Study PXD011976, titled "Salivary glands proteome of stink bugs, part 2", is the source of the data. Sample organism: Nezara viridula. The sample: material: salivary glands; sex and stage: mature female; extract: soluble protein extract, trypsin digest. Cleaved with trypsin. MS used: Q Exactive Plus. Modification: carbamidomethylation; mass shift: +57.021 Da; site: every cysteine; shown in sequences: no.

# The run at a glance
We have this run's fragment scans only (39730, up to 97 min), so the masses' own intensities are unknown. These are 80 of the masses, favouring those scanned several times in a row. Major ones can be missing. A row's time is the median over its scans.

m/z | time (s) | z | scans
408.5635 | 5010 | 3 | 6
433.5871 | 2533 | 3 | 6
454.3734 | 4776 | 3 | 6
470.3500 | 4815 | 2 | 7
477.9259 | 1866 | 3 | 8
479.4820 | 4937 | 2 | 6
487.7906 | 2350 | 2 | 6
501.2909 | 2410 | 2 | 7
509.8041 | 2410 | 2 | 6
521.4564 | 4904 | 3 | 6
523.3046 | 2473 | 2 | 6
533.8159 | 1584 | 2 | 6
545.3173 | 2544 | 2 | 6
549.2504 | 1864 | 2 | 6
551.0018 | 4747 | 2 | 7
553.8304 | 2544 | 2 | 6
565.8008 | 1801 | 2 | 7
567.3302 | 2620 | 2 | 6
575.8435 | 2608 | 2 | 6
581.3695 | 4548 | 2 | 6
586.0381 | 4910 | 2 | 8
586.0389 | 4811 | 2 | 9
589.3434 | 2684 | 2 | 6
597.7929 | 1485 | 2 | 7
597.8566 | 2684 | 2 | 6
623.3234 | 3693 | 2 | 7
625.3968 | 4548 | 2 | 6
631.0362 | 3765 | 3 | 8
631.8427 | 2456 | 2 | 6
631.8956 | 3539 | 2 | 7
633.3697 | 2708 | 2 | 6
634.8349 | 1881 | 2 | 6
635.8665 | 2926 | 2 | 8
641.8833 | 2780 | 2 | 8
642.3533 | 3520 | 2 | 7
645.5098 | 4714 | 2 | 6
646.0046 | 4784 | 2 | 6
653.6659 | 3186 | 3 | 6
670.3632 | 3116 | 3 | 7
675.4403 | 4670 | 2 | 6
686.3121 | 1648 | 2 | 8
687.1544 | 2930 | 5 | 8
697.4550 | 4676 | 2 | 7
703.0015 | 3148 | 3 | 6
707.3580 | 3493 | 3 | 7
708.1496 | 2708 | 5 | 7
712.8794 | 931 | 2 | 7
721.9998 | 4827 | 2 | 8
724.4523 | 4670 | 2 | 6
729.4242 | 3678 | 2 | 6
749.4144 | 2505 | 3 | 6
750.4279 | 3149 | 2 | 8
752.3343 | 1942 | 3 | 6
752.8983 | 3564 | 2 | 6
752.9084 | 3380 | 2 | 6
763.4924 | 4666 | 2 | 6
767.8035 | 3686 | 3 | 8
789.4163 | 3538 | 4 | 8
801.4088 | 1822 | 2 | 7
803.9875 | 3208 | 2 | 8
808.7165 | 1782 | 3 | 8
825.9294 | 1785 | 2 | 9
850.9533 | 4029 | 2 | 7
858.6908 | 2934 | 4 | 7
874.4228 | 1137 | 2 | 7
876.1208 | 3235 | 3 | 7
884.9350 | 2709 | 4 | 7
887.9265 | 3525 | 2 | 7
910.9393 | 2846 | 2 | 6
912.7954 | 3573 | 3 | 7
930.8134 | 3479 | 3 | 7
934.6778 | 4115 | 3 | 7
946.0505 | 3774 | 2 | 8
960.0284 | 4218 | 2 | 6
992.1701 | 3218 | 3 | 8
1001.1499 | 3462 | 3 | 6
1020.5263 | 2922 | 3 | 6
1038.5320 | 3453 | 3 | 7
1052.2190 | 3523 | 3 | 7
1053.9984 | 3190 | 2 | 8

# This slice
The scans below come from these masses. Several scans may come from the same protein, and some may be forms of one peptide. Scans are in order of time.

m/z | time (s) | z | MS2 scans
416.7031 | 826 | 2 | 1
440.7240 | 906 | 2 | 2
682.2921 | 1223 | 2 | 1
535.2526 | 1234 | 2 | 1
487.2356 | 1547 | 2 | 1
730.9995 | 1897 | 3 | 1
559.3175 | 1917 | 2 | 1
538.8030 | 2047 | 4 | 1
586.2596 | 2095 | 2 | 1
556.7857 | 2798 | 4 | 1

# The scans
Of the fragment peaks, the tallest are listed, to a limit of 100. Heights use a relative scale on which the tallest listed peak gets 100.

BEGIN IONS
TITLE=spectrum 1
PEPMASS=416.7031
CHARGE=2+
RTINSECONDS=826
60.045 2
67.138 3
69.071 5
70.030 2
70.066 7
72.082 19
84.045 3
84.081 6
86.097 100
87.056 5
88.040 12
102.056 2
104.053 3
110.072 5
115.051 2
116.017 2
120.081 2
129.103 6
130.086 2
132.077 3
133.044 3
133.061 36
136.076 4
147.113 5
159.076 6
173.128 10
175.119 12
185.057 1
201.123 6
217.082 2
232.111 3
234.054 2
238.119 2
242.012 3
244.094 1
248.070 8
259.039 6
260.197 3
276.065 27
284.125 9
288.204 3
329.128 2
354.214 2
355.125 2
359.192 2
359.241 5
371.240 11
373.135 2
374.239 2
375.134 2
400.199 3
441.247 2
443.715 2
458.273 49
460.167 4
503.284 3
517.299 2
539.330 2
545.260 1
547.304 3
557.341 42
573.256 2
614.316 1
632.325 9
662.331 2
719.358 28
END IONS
Matches:
- DCVSPVR	99%
From: Serine protease K12H4.7 (NEZAVI_LOCUS5398, A0A9P0ECV1)
Interpreted peaks: [(458.273, "y4"), (557.341, "y5"), (276.065, "b2"), (72.082, "Imm-V"), (175.119, "y1"), (88.040, "a1"), (371.240, "y3"), (248.070, "a2"), (70.066, "Imm-P"), (133.044, "Imm-C(cam)"), (441.247, "y4-NH3"), (354.214, "y3-NH3"), (60.045, "Imm-S"), (359.192, "y6^2"), (375.134, "b3"), (539.330, "y5-H2O")]

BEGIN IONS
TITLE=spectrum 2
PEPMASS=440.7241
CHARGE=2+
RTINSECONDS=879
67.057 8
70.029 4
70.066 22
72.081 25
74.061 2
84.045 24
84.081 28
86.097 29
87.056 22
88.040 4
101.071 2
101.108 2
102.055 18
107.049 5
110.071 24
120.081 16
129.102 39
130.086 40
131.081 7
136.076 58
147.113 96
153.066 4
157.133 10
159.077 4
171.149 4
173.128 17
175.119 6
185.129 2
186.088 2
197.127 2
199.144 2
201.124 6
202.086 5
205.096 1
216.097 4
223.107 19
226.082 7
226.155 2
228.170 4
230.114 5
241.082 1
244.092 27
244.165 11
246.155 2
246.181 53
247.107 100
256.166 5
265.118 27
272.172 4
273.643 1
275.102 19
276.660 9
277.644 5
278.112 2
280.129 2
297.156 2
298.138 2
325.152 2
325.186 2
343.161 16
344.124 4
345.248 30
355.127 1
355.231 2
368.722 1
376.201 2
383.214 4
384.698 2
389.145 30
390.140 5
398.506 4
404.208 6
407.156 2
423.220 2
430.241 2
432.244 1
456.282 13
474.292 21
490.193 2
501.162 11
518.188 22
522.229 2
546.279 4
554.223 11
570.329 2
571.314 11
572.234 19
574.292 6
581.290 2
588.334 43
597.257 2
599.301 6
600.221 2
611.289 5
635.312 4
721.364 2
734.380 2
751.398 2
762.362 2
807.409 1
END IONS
Matches:
- EYNEVVK	99%
From: Serine protease K12H4.7 (NEZAVI_LOCUS5398, A0A9P0ECV1)
Interpreted peaks: [(147.113, "y1"), (136.076, "Imm-Y"), (246.181, "y2"), (588.334, "y5"), (130.086, "y1-NH3"), (129.102, "y1-H2O"), (345.248, "y3"), (389.145, "b3-H2O"), (84.081, "Imm-K-NH3"), (265.118, "a2"), (244.092, "internal-NE"), (72.081, "Imm-V"), (84.045, "Imm-E-H2O"), (87.056, "Imm-N"), (518.188, "b4-H2O"), (474.292, "y4"), (275.102, "b2-H2O"), (102.055, "a1"), (343.161, "internal-NEV"), (456.282, "y4-H2O"), (226.082, "internal-NE-H2O"), (216.097, "internal-NE-CO"), (171.149, "internal-VV-CO"), (228.170, "y2-H2O"), (570.329, "y5-H2O"), (278.112, "internal-YN"), (751.398, "y6"), (376.201, "y6^2"), (325.152, "internal-NEV-H2O"), (199.144, "internal-VV"), (407.156, "b3"), (101.108, "Imm-K")]

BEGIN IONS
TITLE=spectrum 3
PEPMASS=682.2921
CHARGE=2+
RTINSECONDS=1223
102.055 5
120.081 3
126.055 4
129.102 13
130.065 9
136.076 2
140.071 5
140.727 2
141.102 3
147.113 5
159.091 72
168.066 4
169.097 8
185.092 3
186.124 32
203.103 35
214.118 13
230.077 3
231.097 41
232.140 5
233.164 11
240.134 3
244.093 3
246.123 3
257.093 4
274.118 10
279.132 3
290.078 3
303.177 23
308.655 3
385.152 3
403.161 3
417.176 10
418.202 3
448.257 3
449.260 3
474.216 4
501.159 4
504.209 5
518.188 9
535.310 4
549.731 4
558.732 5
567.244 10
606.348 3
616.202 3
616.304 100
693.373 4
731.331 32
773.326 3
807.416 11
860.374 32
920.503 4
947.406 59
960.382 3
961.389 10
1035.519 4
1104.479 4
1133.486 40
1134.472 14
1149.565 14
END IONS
Matches:
- TEWSEDPTDAGR	99%
From: Serine protease K12H4.7 (NEZAVI_LOCUS5398, A0A9P0ECV1)
Interpreted peaks: [(616.304, "y6"), (159.091, "Imm-W"), (947.406, "y9"), (231.097, "b2"), (1133.486, "y10"), (203.103, "a2"), (860.374, "y8"), (731.331, "y7"), (303.177, "y3"), (274.118, "internal-WS"), (417.176, "b3"), (567.244, "y10^2"), (518.188, "internal-WSED"), (102.055, "Imm-E"), (232.140, "y2"), (558.732, "y10-NH3^2"), (504.209, "b4"), (246.123, "internal-WS-CO"), (403.161, "internal-EWS"), (385.152, "internal-EWS-H2O"), (244.093, "internal-DAG"), (308.655, "y6^2"), (418.202, "y4")]

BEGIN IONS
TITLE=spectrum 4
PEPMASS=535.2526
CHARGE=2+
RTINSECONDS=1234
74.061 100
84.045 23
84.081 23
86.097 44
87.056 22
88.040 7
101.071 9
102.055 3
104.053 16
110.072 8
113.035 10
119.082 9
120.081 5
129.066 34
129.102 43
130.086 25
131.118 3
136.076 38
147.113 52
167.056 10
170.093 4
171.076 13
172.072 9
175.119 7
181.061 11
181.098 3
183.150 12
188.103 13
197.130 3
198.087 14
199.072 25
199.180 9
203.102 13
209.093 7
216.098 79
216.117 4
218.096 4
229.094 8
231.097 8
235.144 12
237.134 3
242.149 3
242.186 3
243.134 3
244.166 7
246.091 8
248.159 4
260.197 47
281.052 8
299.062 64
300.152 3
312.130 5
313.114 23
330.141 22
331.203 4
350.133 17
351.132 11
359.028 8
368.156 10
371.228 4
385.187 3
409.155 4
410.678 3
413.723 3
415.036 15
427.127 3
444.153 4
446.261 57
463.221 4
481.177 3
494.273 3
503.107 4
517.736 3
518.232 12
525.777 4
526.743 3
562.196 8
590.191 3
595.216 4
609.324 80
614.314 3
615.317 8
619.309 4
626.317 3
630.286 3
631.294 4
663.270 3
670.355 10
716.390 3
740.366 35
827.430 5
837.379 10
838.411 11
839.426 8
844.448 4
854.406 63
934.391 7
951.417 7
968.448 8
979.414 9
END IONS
Matches:
- TNNMYGELK	99%
From: Serine protease K12H4.7 (NEZAVI_LOCUS5398, A0A9P0ECV1)
Interpreted peaks: [(74.061, "a1"), (609.324, "y5"), (216.098, "b2"), (854.406, "y7"), (446.261, "y4"), (147.113, "y1"), (260.197, "y2"), (86.097, "Imm-L/I"), (129.102, "y1-H2O"), (136.076, "Imm-Y"), (740.366, "y6"), (199.072, "b2-NH3"), (130.086, "y1-NH3"), (84.081, "Imm-K-NH3"), (313.114, "b3-NH3"), (84.045, "Imm-E-H2O"), (87.056, "Imm-N"), (330.141, "b3"), (350.133, "internal-YGE"), (104.053, "Imm-M"), (198.087, "b2-H2O"), (188.103, "a2"), (837.379, "y7-NH3"), (229.094, "internal-NN"), (246.091, "internal-NM"), (968.448, "y8"), (951.417, "y8-NH3"), (312.130, "b3-H2O"), (218.096, "internal-NM-CO"), (463.221, "internal-YGEL"), (371.228, "y3-H2O"), (444.153, "b4-NH3"), (409.155, "internal-NMY"), (526.743, "precursor-NH3^2"), (242.186, "y2-H2O"), (102.055, "Imm-E"), (481.177, "internal-MYGE"), (243.134, "internal-EL")]

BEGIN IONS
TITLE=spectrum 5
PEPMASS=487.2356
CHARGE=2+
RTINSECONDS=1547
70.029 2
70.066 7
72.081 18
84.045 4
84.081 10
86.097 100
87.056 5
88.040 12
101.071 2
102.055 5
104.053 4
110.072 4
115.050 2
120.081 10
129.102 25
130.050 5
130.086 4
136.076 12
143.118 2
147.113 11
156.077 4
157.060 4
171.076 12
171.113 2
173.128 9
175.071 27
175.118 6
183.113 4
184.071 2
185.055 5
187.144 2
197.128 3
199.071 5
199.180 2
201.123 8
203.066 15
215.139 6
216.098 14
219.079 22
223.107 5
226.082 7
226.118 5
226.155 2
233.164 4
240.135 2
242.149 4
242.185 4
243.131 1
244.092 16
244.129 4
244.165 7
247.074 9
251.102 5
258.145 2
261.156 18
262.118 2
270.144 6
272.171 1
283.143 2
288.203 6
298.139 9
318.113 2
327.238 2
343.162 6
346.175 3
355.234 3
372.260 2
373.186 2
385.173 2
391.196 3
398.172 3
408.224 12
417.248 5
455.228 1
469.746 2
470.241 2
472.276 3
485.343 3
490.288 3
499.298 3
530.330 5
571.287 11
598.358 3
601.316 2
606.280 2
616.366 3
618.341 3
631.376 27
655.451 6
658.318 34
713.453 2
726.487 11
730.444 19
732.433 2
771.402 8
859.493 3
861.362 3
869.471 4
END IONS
Matches:
- DSLSYFNK	99%
From: Serine protease K12H4.7 (NEZAVI_LOCUS5398, A0A9P0ECV1)
Interpreted peaks: [(86.097, "Imm-L/I"), (658.318, "y5"), (175.071, "a2"), (129.102, "y1-H2O"), (261.156, "y2"), (203.066, "b2"), (88.040, "a1"), (408.224, "y3"), (136.076, "Imm-Y"), (571.287, "y4"), (147.113, "y1"), (120.081, "Imm-F"), (84.081, "Imm-K-NH3"), (173.128, "internal-SL-CO"), (298.139, "b3-H2O"), (771.402, "y6"), (201.123, "internal-SL"), (251.102, "internal-SY"), (185.055, "b2-H2O"), (87.056, "Imm-N"), (223.107, "internal-SY-CO"), (244.129, "y2-NH3"), (183.113, "internal-SL-H2O"), (130.086, "y1-NH3"), (398.172, "internal-SYF"), (391.196, "y3-NH3"), (262.118, "internal-FN"), (385.173, "b4-H2O")]
Apparently also in the isolation window: NEVTIELR, charge 2, m/z 487.27; its peaks: y1 175.118, b2 244.092, y2 288.203, b3 343.162, y3 417.248, y4 530.330, y5 631.376, y6 730.444, y7 859.493

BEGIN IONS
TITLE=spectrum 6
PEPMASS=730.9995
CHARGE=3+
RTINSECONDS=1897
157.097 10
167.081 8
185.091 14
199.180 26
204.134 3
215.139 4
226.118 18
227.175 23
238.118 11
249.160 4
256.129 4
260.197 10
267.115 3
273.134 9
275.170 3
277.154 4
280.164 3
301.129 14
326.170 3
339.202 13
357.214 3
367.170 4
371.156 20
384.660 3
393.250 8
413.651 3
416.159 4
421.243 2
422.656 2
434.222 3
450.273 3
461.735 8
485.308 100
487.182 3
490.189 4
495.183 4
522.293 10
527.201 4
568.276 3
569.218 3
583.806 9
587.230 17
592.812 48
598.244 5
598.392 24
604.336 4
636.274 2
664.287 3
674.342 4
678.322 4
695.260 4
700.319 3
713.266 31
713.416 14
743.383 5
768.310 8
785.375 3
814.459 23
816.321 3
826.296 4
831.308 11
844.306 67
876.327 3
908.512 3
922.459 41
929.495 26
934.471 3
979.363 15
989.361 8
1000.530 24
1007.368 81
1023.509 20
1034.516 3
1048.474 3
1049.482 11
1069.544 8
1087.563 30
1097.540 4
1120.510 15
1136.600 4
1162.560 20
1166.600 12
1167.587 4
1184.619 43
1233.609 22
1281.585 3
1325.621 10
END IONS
Matches:
- GTAHCADMYPSADTDIPQLK	99%
From: Serine protease K12H4.7 (NEZAVI_LOCUS5398, A0A9P0ECV1)
Interpreted peaks: [(485.308, "y4"), (1007.368, "b9"), (844.306, "b8"), (592.812, "y11^2"), (1184.619, "y11"), (713.266, "b7"), (1087.563, "y10"), (929.495, "y8"), (598.392, "y5"), (1000.530, "y9"), (814.459, "y7"), (371.156, "internal-PSAD"), (226.118, "internal-PQ"), (587.230, "b11-H2O^2"), (713.416, "y6"), (185.091, "internal-PS"), (339.202, "internal-IPQ"), (1166.600, "y11-H2O"), (238.118, "internal-PSA-H2O"), (260.197, "y2"), (157.097, "internal-PS-CO"), (583.806, "y11-H2O^2"), (989.361, "b9-H2O"), (167.081, "internal-PS-H2O"), (1069.544, "y10-H2O"), (598.244, "b6"), (256.129, "internal-PSA"), (367.170, "b4"), (1167.587, "y11-NH3"), (495.183, "b9-H2O^2"), (527.201, "b5"), (826.296, "b8-H2O"), (695.260, "b7-H2O"), (674.342, "y12^2"), (357.214, "y6^2"), (326.170, "internal-DIP"), (413.651, "b8-H2O^2"), (422.656, "b8^2")]

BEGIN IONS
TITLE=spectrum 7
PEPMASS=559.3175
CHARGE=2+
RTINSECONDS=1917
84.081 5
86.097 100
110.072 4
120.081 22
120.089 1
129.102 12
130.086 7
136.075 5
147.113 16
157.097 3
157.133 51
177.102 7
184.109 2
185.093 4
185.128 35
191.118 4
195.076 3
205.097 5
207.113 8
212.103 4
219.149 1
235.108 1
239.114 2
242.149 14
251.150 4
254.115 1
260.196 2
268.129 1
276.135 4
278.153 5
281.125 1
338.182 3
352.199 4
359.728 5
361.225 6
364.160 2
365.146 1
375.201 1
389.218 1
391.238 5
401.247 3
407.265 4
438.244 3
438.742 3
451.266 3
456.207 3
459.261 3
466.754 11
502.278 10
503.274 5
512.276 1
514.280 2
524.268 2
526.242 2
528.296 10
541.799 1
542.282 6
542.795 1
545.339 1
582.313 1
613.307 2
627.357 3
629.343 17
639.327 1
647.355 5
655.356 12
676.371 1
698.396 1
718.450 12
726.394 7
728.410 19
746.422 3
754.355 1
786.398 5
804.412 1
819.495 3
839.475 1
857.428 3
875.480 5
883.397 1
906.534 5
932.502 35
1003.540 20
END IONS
Matches:
- IAGFVTHLMK selected as M+1	90%
From: Small ribosomal subunit protein eS17 (NEZAVI_LOCUS11245, A0A9P0HI93)
Interpreted peaks: [(86.097, "Imm-L/I"), (157.133, "a2"), (932.502, "y8"), (185.128, "b2"), (120.081, "Imm-F"), (1003.540, "y9"), (728.410, "y6"), (629.343, "y5"), (147.113, "y1"), (242.149, "b3"), (129.102, "y1-H2O"), (466.754, "y8^2"), (502.278, "y9^2"), (528.296, "y4"), (177.102, "internal-GF-CO"), (726.394, "b7"), (130.086, "y1-NH3"), (361.225, "a4"), (391.238, "y3"), (205.097, "internal-GF"), (875.480, "y7"), (278.153, "y2"), (84.081, "Imm-K-NH3"), (352.199, "internal-THL"), (251.150, "internal-HL"), (276.135, "internal-AGF"), (110.072, "Imm-H"), (451.266, "internal-VTHL"), (338.182, "internal-VTH"), (438.742, "y7^2 M+1"), (438.244, "y7^2"), (239.114, "internal-TH"), (375.201, "internal-AGFV"), (698.396, "a7"), (839.475, "b8"), (389.218, "b4")]
Apparently also in the isolation window: NPSTPTIFIK, charge 2, m/z 559.32; its peaks: b2 212.103, y2 260.196, y3 407.265, y6 718.450, y7 819.495, y8 906.534

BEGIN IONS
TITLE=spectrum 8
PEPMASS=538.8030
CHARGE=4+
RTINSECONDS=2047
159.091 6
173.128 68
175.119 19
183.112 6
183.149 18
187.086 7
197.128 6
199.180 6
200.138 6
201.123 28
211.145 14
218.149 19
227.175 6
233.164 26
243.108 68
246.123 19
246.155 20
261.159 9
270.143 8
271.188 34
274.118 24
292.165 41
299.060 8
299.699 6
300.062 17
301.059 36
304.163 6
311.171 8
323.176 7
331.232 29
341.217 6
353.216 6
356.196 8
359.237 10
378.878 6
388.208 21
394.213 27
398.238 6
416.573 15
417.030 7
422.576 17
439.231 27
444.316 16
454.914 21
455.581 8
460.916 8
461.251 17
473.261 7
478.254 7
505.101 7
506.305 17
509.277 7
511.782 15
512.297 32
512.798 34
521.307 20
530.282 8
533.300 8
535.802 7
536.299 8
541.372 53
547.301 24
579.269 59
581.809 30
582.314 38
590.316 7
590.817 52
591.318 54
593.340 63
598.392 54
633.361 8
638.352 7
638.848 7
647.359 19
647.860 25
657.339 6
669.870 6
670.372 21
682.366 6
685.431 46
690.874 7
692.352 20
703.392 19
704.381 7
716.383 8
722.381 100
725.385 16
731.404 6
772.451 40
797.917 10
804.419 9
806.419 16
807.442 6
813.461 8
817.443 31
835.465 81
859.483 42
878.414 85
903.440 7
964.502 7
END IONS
Matches:
- YKFPHLVHASISSSGPLLAK	99%
From: Serine protease K12H4.7 (NEZAVI_LOCUS5398, A0A9P0ECV1)
Interpreted peaks: [(591.318, "b10^2 M+1"), (598.392, "y6"), (541.372, "y5"), (590.817, "b10^2"), (685.431, "y7"), (859.483, "y9"), (292.165, "b2"), (772.451, "y8"), (582.314, "b10-H2O^2 M+1"), (271.188, "y5^2"), (581.809, "b10-H2O^2"), (331.232, "y3"), (201.123, "y2-NH3"), (439.231, "b3"), (394.213, "b10^3"), (647.860, "b11^2 M+1"), (547.301, "b9^2"), (521.307, "y11-H2O^2"), (647.359, "b11^2"), (218.149, "y2"), (806.419, "b15^2"), (725.385, "b13-H2O^2"), (444.316, "y4"), (511.782, "b8^2"), (460.916, "b12^3"), (690.874, "b12^2"), (638.848, "b11-NH3^2"), (638.352, "b11-H2O^2"), (682.366, "b12-NH3^2"), (200.138, "y2-H2O"), (299.699, "y6^2")]

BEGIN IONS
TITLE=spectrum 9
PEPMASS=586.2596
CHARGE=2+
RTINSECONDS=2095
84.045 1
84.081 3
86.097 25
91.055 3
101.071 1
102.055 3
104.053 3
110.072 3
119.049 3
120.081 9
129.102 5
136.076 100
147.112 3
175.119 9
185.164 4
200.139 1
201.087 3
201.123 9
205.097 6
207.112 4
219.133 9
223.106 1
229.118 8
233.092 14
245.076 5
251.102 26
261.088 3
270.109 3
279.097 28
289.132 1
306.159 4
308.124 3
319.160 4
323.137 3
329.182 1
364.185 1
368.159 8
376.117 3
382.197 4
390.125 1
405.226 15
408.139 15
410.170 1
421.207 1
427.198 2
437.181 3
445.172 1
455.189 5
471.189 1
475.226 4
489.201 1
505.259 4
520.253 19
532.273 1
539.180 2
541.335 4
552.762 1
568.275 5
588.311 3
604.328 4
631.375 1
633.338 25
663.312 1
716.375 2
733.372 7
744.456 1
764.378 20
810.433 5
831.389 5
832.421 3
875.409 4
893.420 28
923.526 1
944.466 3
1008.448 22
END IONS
Matches:
- YDEMLDVMR	99%
From: Serine protease K12H4.7 (NEZAVI_LOCUS5398, A0A9P0ECV1)
Interpreted peaks: [(136.076, "Imm-Y"), (893.420, "y7"), (279.097, "b2"), (251.102, "a2"), (633.338, "y5"), (86.097, "Imm-L/I"), (1008.448, "y8"), (764.378, "y6"), (520.253, "y4"), (405.226, "y3"), (408.139, "b3"), (175.119, "y1"), (201.123, "internal-LD-CO"), (229.118, "internal-LD"), (245.076, "internal-DE"), (306.159, "y2"), (875.409, "y7-H2O"), (261.088, "b2-H2O"), (104.053, "Imm-M"), (376.117, "internal-DEM"), (102.055, "Imm-E"), (539.180, "b4"), (84.045, "Imm-E-H2O"), (289.132, "y2-NH3"), (489.201, "internal-DEML"), (390.125, "b3-H2O")]

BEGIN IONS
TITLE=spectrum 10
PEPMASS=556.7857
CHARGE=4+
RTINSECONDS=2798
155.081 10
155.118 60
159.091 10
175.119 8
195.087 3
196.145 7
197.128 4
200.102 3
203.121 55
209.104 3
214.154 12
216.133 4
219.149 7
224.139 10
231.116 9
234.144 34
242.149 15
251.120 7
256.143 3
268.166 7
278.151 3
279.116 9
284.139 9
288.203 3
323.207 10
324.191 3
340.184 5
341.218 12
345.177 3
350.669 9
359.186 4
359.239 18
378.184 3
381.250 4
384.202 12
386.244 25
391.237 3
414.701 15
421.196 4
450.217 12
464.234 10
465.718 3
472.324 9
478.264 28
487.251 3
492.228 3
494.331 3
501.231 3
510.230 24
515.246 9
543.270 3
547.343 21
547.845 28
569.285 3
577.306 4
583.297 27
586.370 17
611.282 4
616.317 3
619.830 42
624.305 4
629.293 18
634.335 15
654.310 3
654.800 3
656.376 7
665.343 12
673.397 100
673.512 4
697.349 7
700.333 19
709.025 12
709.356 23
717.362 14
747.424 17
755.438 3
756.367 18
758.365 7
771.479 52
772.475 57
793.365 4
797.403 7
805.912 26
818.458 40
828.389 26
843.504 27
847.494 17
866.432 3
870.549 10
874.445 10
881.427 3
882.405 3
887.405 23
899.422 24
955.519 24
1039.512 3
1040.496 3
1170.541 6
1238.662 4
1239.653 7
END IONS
Matches:
- VMFVHGSIDPWHALGITESK	99%
From: Serine protease K12H4.7 (NEZAVI_LOCUS5398, A0A9P0ECV1)
Interpreted peaks: [(203.121, "a2"), (619.830, "y11^2"), (818.458, "y8"), (234.144, "y2"), (478.264, "y9^2"), (583.297, "y16^3"), (805.912, "y15^2"), (955.519, "y9"), (709.356, "y19^3 M+1"), (747.424, "y7"), (242.149, "internal-ALG"), (634.335, "y6"), (709.025, "y19^3"), (384.202, "internal-FVH"), (665.343, "y18^3"), (464.234, "y4"), (159.091, "Imm-W"), (874.445, "y16^2"), (231.116, "b2"), (515.246, "internal-MFVH"), (758.365, "b7"), (797.403, "y15-NH3^2"), (216.133, "y2-H2O"), (1238.662, "y11"), (421.196, "internal-PWH"), (345.177, "y3-H2O"), (1039.512, "b19^2"), (616.317, "y17^3"), (378.184, "b3")]

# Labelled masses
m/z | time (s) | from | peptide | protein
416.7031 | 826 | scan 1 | DCVSPVR | Serine protease K12H4.7 (A0A9P0ECV1)
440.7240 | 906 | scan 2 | EYNEVVK | Serine protease K12H4.7 (A0A9P0ECV1)
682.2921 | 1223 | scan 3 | TEWSEDPTDAGR | Serine protease K12H4.7 (A0A9P0ECV1)
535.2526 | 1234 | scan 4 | TNNMYGELK | Serine protease K12H4.7 (A0A9P0ECV1)
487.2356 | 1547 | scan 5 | DSLSYFNK | Serine protease K12H4.7 (A0A9P0ECV1)
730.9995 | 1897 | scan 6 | GTAHCADMYPSADTDIPQLK | Serine protease K12H4.7 (A0A9P0ECV1)
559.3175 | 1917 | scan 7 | IAGFVTHLMK selected as M+1 | Small ribosomal subunit protein eS17 (A0A9P0HI93)
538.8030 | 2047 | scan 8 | YKFPHLVHASISSSGPLLAK | Serine protease K12H4.7 (A0A9P0ECV1)
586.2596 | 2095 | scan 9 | YDEMLDVMR | Serine protease K12H4.7 (A0A9P0ECV1)
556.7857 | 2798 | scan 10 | VMFVHGSIDPWHALGITESK | Serine protease K12H4.7 (A0A9P0ECV1)

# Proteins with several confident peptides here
- Scans 1, 2, 3, 4, 5, 6, 8, 9 and 10: 9 peptides of Serine protease K12H4.7 (NEZAVI_LOCUS5398, A0A9P0ECV1). These scans cover residues 179-198, 203-224, 333-341, 343-354, 410-418, 424-443 and 454-473 of its 490 residues.